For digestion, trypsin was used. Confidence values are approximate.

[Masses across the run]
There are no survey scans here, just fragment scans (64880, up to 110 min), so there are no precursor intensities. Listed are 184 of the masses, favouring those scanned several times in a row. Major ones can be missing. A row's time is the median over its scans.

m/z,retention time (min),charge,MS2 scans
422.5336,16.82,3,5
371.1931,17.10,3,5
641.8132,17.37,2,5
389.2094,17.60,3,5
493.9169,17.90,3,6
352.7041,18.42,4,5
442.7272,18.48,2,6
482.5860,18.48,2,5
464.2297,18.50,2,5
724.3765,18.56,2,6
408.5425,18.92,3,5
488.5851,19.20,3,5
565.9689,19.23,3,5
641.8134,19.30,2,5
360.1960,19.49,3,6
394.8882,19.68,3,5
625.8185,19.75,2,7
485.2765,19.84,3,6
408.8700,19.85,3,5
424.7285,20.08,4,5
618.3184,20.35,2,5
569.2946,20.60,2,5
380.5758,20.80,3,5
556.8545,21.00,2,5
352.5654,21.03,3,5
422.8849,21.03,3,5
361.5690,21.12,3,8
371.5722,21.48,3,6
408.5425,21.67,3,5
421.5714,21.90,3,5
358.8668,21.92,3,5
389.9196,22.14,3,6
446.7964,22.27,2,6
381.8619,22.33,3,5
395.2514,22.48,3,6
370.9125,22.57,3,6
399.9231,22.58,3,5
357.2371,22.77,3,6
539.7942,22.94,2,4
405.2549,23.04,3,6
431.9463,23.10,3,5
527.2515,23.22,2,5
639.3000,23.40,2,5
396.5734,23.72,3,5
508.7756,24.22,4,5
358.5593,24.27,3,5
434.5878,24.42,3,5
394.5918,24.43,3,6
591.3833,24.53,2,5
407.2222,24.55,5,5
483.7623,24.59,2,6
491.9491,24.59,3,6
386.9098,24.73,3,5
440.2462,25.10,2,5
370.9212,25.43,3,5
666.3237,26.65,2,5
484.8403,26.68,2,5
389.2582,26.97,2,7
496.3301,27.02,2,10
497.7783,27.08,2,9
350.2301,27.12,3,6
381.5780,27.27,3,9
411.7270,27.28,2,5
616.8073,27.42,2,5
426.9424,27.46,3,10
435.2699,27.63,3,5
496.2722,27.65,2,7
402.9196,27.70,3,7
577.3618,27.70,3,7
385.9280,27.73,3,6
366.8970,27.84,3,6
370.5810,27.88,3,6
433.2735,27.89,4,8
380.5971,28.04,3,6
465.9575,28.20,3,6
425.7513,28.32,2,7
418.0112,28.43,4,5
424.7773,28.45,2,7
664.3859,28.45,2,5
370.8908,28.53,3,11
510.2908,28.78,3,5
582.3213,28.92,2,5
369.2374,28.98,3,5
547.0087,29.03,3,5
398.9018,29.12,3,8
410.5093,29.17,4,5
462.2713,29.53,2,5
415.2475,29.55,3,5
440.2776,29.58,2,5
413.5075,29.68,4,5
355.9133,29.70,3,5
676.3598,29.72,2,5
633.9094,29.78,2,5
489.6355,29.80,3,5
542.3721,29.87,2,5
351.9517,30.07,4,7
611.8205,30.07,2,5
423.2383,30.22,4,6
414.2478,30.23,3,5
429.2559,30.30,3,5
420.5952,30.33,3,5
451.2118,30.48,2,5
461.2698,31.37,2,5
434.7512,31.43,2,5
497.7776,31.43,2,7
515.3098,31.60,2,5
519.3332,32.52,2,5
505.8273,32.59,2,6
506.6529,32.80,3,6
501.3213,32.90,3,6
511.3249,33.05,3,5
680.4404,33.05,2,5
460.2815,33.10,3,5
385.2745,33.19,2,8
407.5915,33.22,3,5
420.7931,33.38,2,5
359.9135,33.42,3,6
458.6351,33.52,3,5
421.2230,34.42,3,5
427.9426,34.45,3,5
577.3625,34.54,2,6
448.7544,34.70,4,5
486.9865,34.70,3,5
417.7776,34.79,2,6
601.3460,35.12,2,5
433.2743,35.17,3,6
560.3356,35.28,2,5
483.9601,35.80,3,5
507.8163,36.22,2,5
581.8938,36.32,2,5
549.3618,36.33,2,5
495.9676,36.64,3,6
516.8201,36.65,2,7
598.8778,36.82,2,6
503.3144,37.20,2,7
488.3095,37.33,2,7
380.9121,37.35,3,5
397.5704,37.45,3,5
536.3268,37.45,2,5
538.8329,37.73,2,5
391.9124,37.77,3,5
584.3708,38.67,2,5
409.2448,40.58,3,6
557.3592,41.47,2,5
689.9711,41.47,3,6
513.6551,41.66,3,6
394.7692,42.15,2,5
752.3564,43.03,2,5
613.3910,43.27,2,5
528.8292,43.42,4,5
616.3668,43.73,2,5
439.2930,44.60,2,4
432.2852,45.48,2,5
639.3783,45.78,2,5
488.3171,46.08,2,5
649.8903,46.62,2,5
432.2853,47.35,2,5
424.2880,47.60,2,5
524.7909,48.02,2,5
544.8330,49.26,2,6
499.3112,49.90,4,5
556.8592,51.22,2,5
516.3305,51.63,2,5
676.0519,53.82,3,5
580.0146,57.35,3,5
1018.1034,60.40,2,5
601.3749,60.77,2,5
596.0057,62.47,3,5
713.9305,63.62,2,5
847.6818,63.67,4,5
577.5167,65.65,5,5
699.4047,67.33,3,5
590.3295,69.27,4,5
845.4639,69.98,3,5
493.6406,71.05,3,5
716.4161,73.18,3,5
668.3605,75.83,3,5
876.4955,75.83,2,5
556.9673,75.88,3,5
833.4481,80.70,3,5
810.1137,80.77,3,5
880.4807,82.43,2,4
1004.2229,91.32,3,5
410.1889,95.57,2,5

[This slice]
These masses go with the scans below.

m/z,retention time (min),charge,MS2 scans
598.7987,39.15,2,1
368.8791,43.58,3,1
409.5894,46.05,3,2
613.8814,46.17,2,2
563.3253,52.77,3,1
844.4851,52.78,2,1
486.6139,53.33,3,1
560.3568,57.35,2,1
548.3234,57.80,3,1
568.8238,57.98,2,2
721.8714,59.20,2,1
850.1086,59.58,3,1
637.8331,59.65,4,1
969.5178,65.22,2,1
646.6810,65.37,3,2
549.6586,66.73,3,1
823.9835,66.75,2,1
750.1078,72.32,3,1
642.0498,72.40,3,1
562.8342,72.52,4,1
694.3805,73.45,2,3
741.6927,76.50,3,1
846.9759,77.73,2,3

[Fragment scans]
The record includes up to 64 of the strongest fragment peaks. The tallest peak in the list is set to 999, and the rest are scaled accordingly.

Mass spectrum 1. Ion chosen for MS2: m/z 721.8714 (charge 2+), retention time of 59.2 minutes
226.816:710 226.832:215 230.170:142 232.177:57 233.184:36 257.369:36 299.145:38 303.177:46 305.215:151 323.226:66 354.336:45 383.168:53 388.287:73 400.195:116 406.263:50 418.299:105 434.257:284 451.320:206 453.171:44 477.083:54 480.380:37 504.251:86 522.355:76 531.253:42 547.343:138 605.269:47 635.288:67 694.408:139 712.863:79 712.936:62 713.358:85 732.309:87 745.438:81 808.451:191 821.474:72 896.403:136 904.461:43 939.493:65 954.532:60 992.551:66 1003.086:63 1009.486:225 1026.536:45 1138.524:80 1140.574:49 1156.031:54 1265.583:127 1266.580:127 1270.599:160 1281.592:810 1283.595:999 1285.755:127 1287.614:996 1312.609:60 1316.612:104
Assignments: y2 303.18, cleaved tag 305.22, y3-NH3 400.20, a1 406.26, b1 434.26, y4 504.25, b2 547.34, y5 635.29, b3 694.41, precursor-H2O(2+) 712.86, precursor-NH3(2+) 713.36, y6-NH3 732.31, b4 808.45, y7 896.40, b5 939.49, y8 1009.49, b7 1140.57
Proposed sequence: (+304.21)-EIFNMSNQR, probability 0.99

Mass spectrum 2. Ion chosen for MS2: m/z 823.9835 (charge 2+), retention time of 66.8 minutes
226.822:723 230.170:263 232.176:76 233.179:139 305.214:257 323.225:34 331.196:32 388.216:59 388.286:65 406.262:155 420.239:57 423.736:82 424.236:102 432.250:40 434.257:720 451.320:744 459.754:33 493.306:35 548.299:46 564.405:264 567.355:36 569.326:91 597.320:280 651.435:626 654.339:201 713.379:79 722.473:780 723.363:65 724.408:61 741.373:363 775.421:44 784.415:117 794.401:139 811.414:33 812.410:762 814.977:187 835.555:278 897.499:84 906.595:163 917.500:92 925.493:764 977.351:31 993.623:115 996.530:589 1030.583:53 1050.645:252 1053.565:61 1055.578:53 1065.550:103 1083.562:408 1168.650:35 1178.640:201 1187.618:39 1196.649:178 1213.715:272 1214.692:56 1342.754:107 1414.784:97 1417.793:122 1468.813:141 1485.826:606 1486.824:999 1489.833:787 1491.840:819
Assignments: cleaved tag 305.21, a1 406.26, b1 434.26, y1 451.32, y2 564.41, a2 569.33, b2 597.32, y3 651.44, b3 654.34, a4 713.38, y4 722.47, b4-H2O 723.36, b4 741.37, a5 784.42, b5-H2O 794.40, b5 812.41, precursor-H2O(2+) 814.98, y5 835.56, a6 897.50, y6 906.60, b6 925.49, y7 993.62, b7 996.53, y8 1050.65, b8-H2O 1065.55, b8 1083.56, a9 1168.65, b9-H2O 1178.64, b9 1196.65, y9 1213.72
Proposed sequence: (+304.21)-EYGSAIASLK(+304.21), probability 0.99

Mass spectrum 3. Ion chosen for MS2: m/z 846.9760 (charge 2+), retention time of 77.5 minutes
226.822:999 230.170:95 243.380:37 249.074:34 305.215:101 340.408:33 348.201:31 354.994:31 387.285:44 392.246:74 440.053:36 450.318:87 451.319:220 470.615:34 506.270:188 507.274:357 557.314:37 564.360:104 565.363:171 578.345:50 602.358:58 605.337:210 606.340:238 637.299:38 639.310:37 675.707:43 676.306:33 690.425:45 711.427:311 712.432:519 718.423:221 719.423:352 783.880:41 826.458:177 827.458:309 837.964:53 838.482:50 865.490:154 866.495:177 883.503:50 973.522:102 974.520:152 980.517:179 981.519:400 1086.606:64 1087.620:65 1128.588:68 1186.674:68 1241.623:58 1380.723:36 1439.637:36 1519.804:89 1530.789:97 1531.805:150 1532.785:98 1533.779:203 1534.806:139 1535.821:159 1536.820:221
Assignments: cleaved tag 305.22, b1 392.25, y1 451.32, b2 507.27, y2 565.36, a3 578.35, b3 606.34, y3 712.43, b4 719.42, y4 827.46, precursor-H2O(2+) 837.96, b5 866.50, y5 974.52, b6 981.52, y6 1087.62, b7 1128.59, y7 1186.67
Proposed sequence: (+304.21)-SDVLFN(+0.98)FNK(+304.21), probability 0.99

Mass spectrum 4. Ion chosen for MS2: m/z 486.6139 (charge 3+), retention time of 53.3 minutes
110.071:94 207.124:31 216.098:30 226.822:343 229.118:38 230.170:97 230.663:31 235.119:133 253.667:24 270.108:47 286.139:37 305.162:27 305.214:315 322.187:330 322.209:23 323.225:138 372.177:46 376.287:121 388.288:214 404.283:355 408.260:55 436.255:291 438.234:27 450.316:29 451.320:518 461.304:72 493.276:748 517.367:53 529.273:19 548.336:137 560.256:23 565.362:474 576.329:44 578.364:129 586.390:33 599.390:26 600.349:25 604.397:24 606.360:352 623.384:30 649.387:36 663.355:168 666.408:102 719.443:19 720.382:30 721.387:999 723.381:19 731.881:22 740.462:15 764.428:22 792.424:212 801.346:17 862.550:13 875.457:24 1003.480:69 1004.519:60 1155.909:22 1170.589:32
Assignments: internal TN 216.10, internal LD 229.12, internal GLD 286.14, cleaved tag 305.21, a1 408.26, b1 436.26, y1 451.32, b2 493.28, y2-NH3 548.34, y2 565.36, a3 578.36, b3 606.36, y3-NH3 649.39, y3 666.41, y4-H2O 719.44, b4 721.39, a5 764.43, b5 792.42, b6-H2O 875.46
Proposed sequence: (+304.21)-MGLDATNK(+304.21), probability 0.99

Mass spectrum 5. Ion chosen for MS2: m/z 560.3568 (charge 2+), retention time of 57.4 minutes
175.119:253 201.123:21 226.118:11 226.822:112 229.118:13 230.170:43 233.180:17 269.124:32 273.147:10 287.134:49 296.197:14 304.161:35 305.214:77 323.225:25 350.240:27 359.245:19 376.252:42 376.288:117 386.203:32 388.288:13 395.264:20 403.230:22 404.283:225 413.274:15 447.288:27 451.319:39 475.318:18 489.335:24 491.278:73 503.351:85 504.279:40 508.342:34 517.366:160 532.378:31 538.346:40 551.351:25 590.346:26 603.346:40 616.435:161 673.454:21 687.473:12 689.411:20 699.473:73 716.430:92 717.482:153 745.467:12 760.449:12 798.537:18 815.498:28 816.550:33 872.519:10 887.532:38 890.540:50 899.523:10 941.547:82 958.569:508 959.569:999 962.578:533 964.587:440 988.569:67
Assignments: y1 175.12, y2-NH3 287.13, y2 304.16, cleaved tag 305.21, a1 376.29, y3-NH3 386.20, y3 403.23, b1 404.28, internal LVTV 413.27, y4 504.28, b2 517.37, precursor-H2O(2+) 551.35, y5 603.35, b3 616.44, b4-H2O 699.47, y6 716.43, b4 717.48, b5-H2O 798.54, b5 816.55
Proposed sequence: (+304.21)-VLVTVER, probability 0.99

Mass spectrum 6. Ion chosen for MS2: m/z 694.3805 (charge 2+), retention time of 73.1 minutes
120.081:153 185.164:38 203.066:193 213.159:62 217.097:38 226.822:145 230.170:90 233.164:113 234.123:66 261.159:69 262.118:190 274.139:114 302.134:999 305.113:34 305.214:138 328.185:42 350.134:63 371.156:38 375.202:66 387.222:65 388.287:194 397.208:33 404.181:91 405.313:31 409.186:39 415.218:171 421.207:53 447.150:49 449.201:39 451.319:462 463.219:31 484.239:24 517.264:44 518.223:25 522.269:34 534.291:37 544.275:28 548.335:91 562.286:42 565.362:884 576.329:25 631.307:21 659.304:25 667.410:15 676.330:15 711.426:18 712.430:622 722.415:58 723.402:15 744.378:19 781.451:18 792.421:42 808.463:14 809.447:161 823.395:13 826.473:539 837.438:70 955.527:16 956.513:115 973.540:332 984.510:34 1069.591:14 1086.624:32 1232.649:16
Compared with scan 3, the neutral mass is about 305.19 Da lighter. The peaks in common include that scan's y1, y2 and y3. Moved by the same mass: scan 3's b6 to 676.33, b7 to 823.40.
Assignments: immonium F 120.08, internal VL-CO 185.16, b2 203.07, internal VL 213.16, internal LF-CO 233.16, internal FN-CO 234.12, internal LF 261.16, internal FN 262.12, a3 274.14, b3 302.13, cleaved tag 305.21, internal DVL 328.19, internal LFN 375.20, a4 387.22, b4-H2O 397.21, internal FNF 409.19, b4 415.22, y1 451.32, internal LFNF 522.27, a5 534.29, b5-H2O 544.28, y2-NH3 548.34, b5 562.29, y2 565.36, b6-NH3 659.30, b6 676.33, y3 712.43, y4-H2O 808.46, y4-NH3 809.45, b7 823.40, y4 826.47, y5-NH3 956.51, y5 973.54, y6-NH3 1069.59, y6 1086.62
Proposed sequence: SDVLFNFNK(+304.21), probability 0.99

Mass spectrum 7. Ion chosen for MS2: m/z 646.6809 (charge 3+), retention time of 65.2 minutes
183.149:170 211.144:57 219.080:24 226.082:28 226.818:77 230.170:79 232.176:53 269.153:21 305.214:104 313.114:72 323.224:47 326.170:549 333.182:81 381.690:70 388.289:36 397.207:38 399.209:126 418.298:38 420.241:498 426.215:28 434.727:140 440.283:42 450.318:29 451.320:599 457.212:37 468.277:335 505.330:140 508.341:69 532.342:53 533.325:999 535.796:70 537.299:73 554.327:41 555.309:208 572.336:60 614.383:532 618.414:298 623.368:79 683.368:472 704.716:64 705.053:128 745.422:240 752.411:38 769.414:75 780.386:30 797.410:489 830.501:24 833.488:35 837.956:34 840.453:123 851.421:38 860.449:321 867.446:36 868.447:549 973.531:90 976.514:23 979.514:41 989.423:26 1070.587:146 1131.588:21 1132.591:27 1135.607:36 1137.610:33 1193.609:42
Assignments: internal PL-CO 183.15, internal PL 211.14, cleaved tag 305.21, internal PLD 326.17, internal APLD 397.21, a1 440.28, y1 451.32, internal PLDM 457.21, b1 468.28, y6(2+) 535.80, b2-H2O 537.30, b2 555.31, y2 614.38, b3 683.37, y3 745.42, a4 769.41, b4-NH3 780.39, b4 797.41, a5 840.45, b5-NH3 851.42, y4 860.45, b5 868.45, y5 973.53, y6 1070.59, b8 1193.61
Proposed sequence: (+304.21)-YSQNAPLDMYK(+304.21), probability 0.99

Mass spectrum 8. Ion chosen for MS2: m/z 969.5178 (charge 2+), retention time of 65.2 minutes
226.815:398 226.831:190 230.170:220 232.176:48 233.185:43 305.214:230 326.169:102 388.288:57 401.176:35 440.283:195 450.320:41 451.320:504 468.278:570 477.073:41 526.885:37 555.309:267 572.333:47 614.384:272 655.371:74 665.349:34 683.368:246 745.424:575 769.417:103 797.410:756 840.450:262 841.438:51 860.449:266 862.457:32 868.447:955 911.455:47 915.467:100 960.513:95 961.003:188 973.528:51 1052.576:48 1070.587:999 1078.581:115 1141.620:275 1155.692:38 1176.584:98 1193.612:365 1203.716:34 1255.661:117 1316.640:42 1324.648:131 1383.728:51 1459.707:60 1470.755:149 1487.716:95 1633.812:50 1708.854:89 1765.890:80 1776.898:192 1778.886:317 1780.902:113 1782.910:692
Same neutral mass as scan 7, in a different charge state and at about the same time. The peaks in common include scan 7's b5, b8, y1, y2, y3, y4, y5 and y6.
Assignments: cleaved tag 305.21, internal PLD 326.17, internal SQNA 401.18, a1 440.28, y1 451.32, b1 468.28, b2 555.31, y2 614.38, a3 655.37, b3 683.37, y3 745.42, a4 769.42, b4 797.41, a5 840.45, y4 860.45, b5 868.45, precursor-H2O(2+) 960.51, precursor-NH3(2+) 961.00, y5 973.53, y6-H2O 1052.58, y6 1070.59, b7 1078.58, y7 1141.62, b8-NH3 1176.58, b8 1193.61, y8 1255.66, b9 1324.65, y9 1383.73, y10 1470.76, b10 1487.72
Proposed sequence: (+304.21)-YSQNAPLDMYK(+304.21), probability 0.99

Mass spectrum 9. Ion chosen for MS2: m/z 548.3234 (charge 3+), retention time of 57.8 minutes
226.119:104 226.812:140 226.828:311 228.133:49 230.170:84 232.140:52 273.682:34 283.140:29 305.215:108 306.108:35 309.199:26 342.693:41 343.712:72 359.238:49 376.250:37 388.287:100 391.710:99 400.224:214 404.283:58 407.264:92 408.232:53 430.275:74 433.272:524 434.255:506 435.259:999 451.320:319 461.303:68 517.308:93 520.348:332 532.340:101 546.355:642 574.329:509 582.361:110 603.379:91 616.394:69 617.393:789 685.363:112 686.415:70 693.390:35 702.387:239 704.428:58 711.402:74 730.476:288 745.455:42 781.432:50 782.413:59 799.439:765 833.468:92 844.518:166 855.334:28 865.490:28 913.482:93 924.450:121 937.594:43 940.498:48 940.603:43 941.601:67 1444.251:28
Assignments: internal PQ 226.12, internal LN 228.13, internal PQG 283.14, cleaved tag 305.22, y7-H2O(2+) 342.69, y3 359.24, y8-NH3(2+) 391.71, y8(2+) 400.22, y4 430.28, b1 433.27, y5 517.31, b2 546.36, y6 574.33, b3 617.39, y7-NH3 685.36, y7 702.39, b4 730.48, y8-H2O 781.43, y8-NH3 782.41, y8 799.44, b5 844.52, y9 913.48
Proposed sequence: (+304.21)-QLALNPQGSAAIR, probability 0.99

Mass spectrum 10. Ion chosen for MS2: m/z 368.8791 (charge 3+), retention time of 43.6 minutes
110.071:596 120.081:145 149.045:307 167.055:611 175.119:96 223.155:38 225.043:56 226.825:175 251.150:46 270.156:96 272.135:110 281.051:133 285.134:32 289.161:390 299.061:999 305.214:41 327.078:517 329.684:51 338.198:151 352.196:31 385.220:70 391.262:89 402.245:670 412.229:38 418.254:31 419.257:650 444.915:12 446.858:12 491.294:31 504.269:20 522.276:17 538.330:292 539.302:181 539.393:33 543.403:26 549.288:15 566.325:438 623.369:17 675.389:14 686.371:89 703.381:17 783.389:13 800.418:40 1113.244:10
Assignments: immonium H 110.07, immonium F 120.08, y1 175.12, internal HL-CO 223.16, internal HL 251.15, y5(2+) 270.16, y3-NH3 272.14, internal FH 285.13, y3 289.16, cleaved tag 305.21, b3(2+) 352.20, y4-NH3 385.22, a1 391.26, y4 402.25, b1 419.26, y5-NH3 522.28, a2 538.33, y5 539.30, b2 566.33, a3 675.39, y6 686.37, b3 703.38
Proposed sequence: (+304.21)-NFHLGGR, probability 0.99

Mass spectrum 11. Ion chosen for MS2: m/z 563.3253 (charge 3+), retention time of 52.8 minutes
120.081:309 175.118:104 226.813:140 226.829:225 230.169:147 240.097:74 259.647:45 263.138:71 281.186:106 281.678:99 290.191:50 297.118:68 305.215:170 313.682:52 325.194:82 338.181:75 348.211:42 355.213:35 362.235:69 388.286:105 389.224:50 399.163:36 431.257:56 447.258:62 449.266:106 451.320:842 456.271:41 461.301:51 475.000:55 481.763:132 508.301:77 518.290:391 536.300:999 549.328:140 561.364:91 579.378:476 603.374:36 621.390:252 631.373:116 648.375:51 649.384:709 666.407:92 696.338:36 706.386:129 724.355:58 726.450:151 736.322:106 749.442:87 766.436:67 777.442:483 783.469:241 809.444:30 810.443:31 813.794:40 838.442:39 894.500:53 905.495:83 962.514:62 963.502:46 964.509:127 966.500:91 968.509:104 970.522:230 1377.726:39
Assignments: immonium F 120.08, y2-NH3(2+) 281.68, y2(2+) 290.19, cleaved tag 305.22, y3-NH3(2+) 355.21, b1 362.24, b2-H2O 431.26, b2 449.27, y1 451.32, y5(2+) 456.27, a3 508.30, b3-H2O 518.29, b3 536.30, y2-H2O 561.36, y2 579.38, a4 621.39, b4-H2O 631.37, b4 649.38, y3 726.45, a5 749.44, y4-NH3 766.44, b5 777.44, y4 783.47, y5-NH3 894.50, b6 905.50, b7 962.51
Proposed sequence: (+304.21)-GSSLQQGFQK(+304.21), probability 0.99

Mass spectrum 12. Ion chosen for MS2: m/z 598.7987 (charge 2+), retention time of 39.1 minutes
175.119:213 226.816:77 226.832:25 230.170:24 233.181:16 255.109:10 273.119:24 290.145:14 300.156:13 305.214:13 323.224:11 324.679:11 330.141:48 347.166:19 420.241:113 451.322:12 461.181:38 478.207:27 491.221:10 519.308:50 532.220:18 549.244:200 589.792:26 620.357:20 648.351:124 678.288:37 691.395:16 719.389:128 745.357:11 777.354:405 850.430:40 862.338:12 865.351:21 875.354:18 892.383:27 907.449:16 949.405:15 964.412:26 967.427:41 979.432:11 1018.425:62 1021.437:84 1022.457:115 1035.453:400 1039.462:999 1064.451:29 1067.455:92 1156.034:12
Assignments: y1 175.12, y2-NH3 273.12, y2 290.15, internal VEA 300.16, cleaved tag 305.21, y3-NH3 330.14, y3 347.17, b1 420.24, y4-NH3 461.18, y4 478.21, b2 519.31, y5-NH3 532.22, y5 549.24, precursor-H2O(2+) 589.79, a3 620.36, b3 648.35, y6 678.29, a4 691.40, b4 719.39, y7 777.35, b5 850.43, b6 907.45
Proposed sequence: (+304.21)-DVEAMGDR, probability 0.99

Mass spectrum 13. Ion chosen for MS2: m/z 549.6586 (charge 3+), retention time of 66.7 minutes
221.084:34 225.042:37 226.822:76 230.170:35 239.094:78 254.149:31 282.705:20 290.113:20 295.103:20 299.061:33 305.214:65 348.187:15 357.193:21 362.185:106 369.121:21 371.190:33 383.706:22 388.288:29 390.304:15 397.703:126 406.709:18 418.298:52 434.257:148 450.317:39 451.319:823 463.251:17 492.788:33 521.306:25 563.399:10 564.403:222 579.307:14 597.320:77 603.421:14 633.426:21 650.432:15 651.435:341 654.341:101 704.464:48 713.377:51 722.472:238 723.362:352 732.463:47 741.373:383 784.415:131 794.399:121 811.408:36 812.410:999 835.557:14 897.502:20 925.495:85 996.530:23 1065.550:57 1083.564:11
Same neutral mass as scan 2, at another charge and at about the same time. The peaks in common include scan 2's b6, b7, b8, y1, y2, y3, y4 and y5.
Assignments: y2(2+) 282.71, cleaved tag 305.21, b1 434.26, y1 451.32, y2 564.40, b2-H2O 579.31, b2 597.32, y3-H2O 633.43, y3 651.44, b3 654.34, y4-H2O 704.46, a4 713.38, y4 722.47, b4-H2O 723.36, b4 741.37, a5 784.42, b5-H2O 794.40, b5 812.41, y5 835.56, a6 897.50, b6 925.50, b7 996.53, b8-H2O 1065.55, b8 1083.56
Proposed sequence: (+304.21)-EYGSAIASLK(+304.21), probability 0.99

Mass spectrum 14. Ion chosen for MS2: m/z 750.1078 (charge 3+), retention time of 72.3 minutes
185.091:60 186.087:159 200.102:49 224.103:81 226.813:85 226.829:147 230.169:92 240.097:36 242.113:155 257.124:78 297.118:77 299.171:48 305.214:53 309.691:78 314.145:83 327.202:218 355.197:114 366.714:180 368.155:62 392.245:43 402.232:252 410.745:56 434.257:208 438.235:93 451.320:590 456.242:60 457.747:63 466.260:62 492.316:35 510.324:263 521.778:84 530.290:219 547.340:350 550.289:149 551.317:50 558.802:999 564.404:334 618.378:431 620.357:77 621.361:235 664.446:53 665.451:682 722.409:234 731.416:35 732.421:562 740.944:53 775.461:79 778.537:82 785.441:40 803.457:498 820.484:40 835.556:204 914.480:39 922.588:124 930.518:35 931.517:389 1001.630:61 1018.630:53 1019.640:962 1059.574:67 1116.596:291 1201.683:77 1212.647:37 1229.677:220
Assignments: internal PS 185.09, internal AN 186.09, internal AQ 200.10, internal PSG-H2O 224.10, internal PSG 242.11, internal QQ 257.12, internal IAN 299.17, cleaved tag 305.21, internal NAQ 314.15, internal GLPS 355.20, b1 434.26, y1 451.32, internal PSGIT 456.24, y7(2+) 510.32, b2 547.34, y2 564.40, b3 618.38, y3 665.45, b4 732.42, a5 775.46, y4 778.54, b5-H2O 785.44, b5 803.46, y5 835.56, y6 922.59, b6 931.52, y7-H2O 1001.63, y7 1019.64, b7 1059.57, b8 1116.60, a9 1201.68, b9-NH3 1212.65, b9 1229.68
Proposed sequence: (+304.21)-EIANAQQGLPSGITLK(+304.21), probability 0.99

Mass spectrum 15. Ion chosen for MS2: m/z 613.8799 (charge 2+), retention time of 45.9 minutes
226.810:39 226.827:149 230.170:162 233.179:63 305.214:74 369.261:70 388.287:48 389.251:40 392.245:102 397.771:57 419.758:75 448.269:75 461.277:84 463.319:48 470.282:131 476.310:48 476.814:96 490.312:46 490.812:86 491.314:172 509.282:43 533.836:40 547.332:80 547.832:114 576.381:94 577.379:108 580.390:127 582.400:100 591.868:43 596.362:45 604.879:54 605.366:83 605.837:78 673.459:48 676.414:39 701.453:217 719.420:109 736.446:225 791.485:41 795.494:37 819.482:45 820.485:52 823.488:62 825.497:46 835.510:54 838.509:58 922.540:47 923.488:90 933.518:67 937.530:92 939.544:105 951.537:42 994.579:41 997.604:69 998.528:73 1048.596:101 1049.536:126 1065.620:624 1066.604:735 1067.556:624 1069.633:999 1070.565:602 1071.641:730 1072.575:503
Assignments: cleaved tag 305.21, y3 389.25, b1 392.25, b5(2+) 419.76, b6-H2O(2+) 461.28, a2 463.32, b6(2+) 470.28, b2 491.31, y4-NH3 509.28, precursor-H2O(2+) 604.88, precursor-NH3(2+) 605.37, a4 673.46, b4 701.45, y6-NH3 719.42, y6 736.45, y7 835.51, b5 838.51
Proposed sequence: (+304.21)-SVPLHTLR, probability 0.99

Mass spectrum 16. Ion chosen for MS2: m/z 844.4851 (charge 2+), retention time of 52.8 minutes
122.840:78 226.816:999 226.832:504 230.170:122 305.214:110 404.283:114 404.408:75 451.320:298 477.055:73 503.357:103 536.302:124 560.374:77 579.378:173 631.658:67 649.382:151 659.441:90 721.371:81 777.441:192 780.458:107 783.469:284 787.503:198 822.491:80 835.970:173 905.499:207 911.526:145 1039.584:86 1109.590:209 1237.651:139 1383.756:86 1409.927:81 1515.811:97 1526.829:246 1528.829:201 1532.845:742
Same neutral mass as scan 11, in a different charge state and at about the same time. Recurring here: that scan's b3, b4, b5, b6, y1, y2 and y4.
Assignments: cleaved tag 305.21, y1 451.32, b3 536.30, y2 579.38, b4 649.38, b5 777.44, y4 783.47, precursor-NH3(2+) 835.97, b6 905.50, y5 911.53, y6 1039.58, b8 1109.59, b9 1237.65
Proposed sequence: (+304.21)-GSSLQQGFQK(+304.21), probability 0.99

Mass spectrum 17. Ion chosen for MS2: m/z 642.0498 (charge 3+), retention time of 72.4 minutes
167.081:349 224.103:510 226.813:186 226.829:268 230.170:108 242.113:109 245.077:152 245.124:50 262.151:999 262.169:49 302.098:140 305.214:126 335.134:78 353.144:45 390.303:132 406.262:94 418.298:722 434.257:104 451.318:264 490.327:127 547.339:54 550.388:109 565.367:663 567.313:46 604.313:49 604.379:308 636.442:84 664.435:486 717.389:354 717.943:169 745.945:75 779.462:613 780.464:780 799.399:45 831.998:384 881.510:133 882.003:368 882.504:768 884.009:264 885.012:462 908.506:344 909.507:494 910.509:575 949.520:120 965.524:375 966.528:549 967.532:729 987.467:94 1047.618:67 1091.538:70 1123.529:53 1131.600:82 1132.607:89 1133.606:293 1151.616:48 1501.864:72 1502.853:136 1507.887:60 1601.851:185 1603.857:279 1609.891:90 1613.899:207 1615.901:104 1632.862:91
Assignments: y2-NH3 245.12, y2 262.15, cleaved tag 305.21, a1 406.26, b1 434.26, b3(2+) 490.33, b2 547.34, b5(2+) 604.38, y6 717.39, b7(2+) 717.94, y10(2+) 745.95, b9(2+) 832.00
Proposed sequence: (+304.21)-ELK(+304.21)LDLNLDSR, probability 0.99

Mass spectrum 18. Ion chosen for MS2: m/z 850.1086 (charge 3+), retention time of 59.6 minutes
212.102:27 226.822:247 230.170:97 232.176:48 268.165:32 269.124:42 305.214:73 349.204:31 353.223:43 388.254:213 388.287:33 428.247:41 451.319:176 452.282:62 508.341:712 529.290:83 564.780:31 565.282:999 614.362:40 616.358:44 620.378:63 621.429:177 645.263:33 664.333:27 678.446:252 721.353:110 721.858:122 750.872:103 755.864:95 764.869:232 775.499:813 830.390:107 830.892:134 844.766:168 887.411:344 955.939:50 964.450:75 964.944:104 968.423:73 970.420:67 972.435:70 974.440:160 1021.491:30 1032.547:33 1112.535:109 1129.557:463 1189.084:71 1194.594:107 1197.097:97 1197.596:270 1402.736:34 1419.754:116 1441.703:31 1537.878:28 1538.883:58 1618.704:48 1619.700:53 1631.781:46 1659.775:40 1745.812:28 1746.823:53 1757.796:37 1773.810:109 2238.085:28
Assignments: internal NP 212.10, internal PGI 268.17, internal NPG 269.12, cleaved tag 305.21, y5(2+) 388.25, y1 451.32, b1 452.28, y2 508.34, b6(2+) 565.28, y3 621.43, internal PTNSMN 645.26, b8(2+) 664.33, y4 678.45, b9(2+) 721.35, b9(2+) isotope 721.86, b10-H2O(2+) 755.86, b10(2+) 764.87, y5 775.50, b11(2+) 830.39, b11(2+) isotope 830.89, b12(2+) 887.41, b14-NH3(2+) 955.94, b14(2+) 964.45, b14(2+) isotope 964.94, b6-NH3 1112.54, b6 1129.56, y11-NH3 1402.74, y11 1419.75, b9 1441.70, a11 1631.78, b11 1659.78, a12 1745.81, a12 isotope 1746.82, b12 1773.81
Proposed sequence: (+304.21)-FYRENDPTNSMNPGIGK(+304.21), probability 0.99

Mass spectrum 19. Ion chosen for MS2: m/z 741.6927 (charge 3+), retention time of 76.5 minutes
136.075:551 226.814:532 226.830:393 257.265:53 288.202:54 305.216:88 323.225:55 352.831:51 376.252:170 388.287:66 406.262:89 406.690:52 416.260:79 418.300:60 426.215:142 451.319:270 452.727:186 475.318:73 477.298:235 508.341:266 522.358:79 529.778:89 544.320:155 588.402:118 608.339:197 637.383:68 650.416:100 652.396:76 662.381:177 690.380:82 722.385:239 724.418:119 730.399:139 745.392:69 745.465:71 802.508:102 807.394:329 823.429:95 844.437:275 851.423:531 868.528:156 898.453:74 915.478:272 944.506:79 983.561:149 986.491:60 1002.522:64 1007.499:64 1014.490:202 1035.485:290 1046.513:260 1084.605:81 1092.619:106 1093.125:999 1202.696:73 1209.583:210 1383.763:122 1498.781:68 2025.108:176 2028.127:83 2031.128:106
Assignments: immonium Y 136.08, y2 288.20, cleaved tag 305.22, b1 406.26, y3 416.26, b2 477.30, y4 544.32, b3 608.34, b4 722.39, y5 730.40, a5 823.43, y6 844.44, b5 851.42, y7-NH3 898.45, y7 915.48, a6 986.49, b6 1014.49, y8 1046.51, y9 1209.58
Proposed sequence: (+304.21)-TAMNEYYMANWQQLR, probability 0.99
Another precursor seems to contribute: (+304.21)-WSNDPMIMGYSEGK(+304.21) (3+, m/z 741.71): y1 451.32, y2 508.34, y3 637.38, y4 724.42, b4 807.39, y6 944.51, b6 1035.49

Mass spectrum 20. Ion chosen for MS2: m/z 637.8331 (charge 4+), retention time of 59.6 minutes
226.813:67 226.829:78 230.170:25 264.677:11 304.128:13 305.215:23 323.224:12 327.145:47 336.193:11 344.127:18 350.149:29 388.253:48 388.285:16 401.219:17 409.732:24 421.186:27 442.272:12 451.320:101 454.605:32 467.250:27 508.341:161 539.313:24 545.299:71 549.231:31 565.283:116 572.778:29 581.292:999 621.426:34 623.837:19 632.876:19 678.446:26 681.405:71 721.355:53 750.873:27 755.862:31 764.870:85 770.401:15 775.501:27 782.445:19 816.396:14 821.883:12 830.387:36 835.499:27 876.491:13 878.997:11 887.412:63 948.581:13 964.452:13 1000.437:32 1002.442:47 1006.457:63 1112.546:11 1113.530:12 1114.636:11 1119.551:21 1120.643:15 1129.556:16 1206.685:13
Same neutral mass as scan 18, in a different charge state and at about the same time. Recurring here: that scan's b12(2+), b14(2+), y1, y2, y3, y4, y5 and y5(2+).
Assignments: cleaved tag 305.22, y5(2+) 388.25, y1 451.32, y2 508.34, b6(2+) 565.28, y3 621.43, y4 678.45, b9(2+) 721.36, b10-H2O(2+) 755.86, b10(2+) 764.87, y5 775.50, b11-NH3(2+) 821.88, b11(2+) 830.39, b12(2+) 887.41, b14(2+) 964.45, b6 1129.56
Proposed sequence: (+304.21)-FYRENDPTNSMNPGIGK(+304.21), probability 0.99

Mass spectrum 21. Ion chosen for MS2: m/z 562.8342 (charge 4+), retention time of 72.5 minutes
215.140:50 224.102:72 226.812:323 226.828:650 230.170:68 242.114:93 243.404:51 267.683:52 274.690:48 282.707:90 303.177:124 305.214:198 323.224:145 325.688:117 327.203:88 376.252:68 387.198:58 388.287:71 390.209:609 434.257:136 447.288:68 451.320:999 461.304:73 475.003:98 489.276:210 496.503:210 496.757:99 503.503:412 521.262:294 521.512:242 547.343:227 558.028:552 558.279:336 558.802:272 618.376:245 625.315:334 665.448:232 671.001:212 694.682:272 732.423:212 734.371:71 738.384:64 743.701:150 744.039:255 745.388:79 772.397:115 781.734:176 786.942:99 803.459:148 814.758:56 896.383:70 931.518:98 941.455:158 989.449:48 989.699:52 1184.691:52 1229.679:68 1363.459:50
Same neutral mass as scan 14, in a different charge state and at about the same time. The peaks in common include scan 14's b2, b3, b4, b5, b6, b9, y1 and y3.
Assignments: internal PSG-H2O 224.10, internal PSG 242.11, y2(2+) 282.71, cleaved tag 305.21, b1 434.26, y1 451.32, b2 547.34, b3 618.38, y3 665.45, b4 732.42, b5 803.46, b6 931.52, b9 1229.68
Proposed sequence: (+304.21)-EIANAQQGLPSGITLK(+304.21), probability 0.99

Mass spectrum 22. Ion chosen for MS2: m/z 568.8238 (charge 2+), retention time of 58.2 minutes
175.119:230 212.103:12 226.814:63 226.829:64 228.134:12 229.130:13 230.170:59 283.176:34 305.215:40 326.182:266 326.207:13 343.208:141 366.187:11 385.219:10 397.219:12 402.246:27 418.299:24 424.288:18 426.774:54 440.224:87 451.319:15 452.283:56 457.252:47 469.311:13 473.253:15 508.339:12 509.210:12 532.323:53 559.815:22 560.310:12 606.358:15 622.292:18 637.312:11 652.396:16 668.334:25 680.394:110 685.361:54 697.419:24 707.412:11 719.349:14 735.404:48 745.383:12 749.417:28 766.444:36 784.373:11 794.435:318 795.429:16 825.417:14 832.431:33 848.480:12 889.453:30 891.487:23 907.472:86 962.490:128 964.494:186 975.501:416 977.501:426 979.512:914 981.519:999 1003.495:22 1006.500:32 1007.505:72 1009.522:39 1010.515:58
Assignments: y1 175.12, y4(2+) 229.13, cleaved tag 305.22, y3-NH3 326.18, y3 343.21, a1 424.29, y4-NH3 440.22, b1 452.28, y4 457.25, precursor-H2O(2+) 559.82, precursor-NH3(2+) 560.31, a3 652.40, y6-NH3 668.33, b3 680.39, y6 685.36, a4 766.44, b4 794.44, b5 891.49
Proposed sequence: (+304.21)-FDLNPAR, probability 0.95

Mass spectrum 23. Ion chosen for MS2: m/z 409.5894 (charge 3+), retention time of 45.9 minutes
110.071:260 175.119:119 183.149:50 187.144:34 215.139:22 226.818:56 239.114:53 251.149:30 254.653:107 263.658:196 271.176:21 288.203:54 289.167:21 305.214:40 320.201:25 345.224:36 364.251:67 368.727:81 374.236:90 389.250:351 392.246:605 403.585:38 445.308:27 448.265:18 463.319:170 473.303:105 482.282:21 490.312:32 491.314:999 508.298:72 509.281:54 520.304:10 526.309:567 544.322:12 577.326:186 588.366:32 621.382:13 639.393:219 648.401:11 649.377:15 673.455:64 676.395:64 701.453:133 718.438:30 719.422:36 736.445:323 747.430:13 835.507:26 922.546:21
The same neutral mass as scan 15, in a different charge state and at about the same time. Shared peaks include that scan's b1, b2, b4, y3, y6 and y7.
Assignments: immonium H 110.07, y1 175.12, internal TL-CO 187.14, internal TL 215.14, internal HT 239.11, internal LH 251.15, y4-H2O(2+) 254.65, y4(2+) 263.66, y2-NH3 271.18, y2 288.20, cleaved tag 305.21, y5(2+) 320.20, a1 364.25, y6(2+) 368.73, y3 389.25, b1 392.25, precursor-H2O(3+) 403.59, a2 463.32, b2-H2O 473.30, b2 491.31, y4-H2O 508.30, y4-NH3 509.28, y4 526.31, b3 588.37, y5-H2O 621.38, y5 639.39, a4 673.46, b4 701.45, y6-H2O 718.44, y6-NH3 719.42, y6 736.45, y7 835.51
Proposed sequence: (+304.21)-SVPLHTLR, probability 0.99

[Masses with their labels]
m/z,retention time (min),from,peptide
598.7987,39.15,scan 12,(+304.21)-DVEAMGDR
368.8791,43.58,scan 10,(+304.21)-NFHLGGR
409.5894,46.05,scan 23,(+304.21)-SVPLHTLR
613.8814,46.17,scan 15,(+304.21)-SVPLHTLR
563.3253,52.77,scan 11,(+304.21)-GSSLQQGFQK(+304.21)
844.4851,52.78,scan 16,(+304.21)-GSSLQQGFQK(+304.21)
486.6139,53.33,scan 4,(+304.21)-MGLDATNK(+304.21)
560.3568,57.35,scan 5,(+304.21)-VLVTVER
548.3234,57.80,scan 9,(+304.21)-QLALNPQGSAAIR
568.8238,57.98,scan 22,(+304.21)-FDLNPAR
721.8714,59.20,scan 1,(+304.21)-EIFNMSNQR
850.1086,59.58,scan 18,(+304.21)-FYRENDPTNSMNPGIGK(+304.21)
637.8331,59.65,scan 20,(+304.21)-FYRENDPTNSMNPGIGK(+304.21)
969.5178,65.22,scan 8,(+304.21)-YSQNAPLDMYK(+304.21)
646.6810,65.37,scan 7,(+304.21)-YSQNAPLDMYK(+304.21)
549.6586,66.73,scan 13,(+304.21)-EYGSAIASLK(+304.21)
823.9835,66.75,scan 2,(+304.21)-EYGSAIASLK(+304.21)
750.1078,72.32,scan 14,(+304.21)-EIANAQQGLPSGITLK(+304.21)
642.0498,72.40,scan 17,(+304.21)-ELK(+304.21)LDLNLDSR
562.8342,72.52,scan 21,(+304.21)-EIANAQQGLPSGITLK(+304.21)
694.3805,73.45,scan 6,SDVLFNFNK(+304.21)
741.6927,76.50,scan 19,(+304.21)-TAMNEYYMANWQQLR
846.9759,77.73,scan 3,(+304.21)-SDVLFN(+0.98)FNK(+304.21)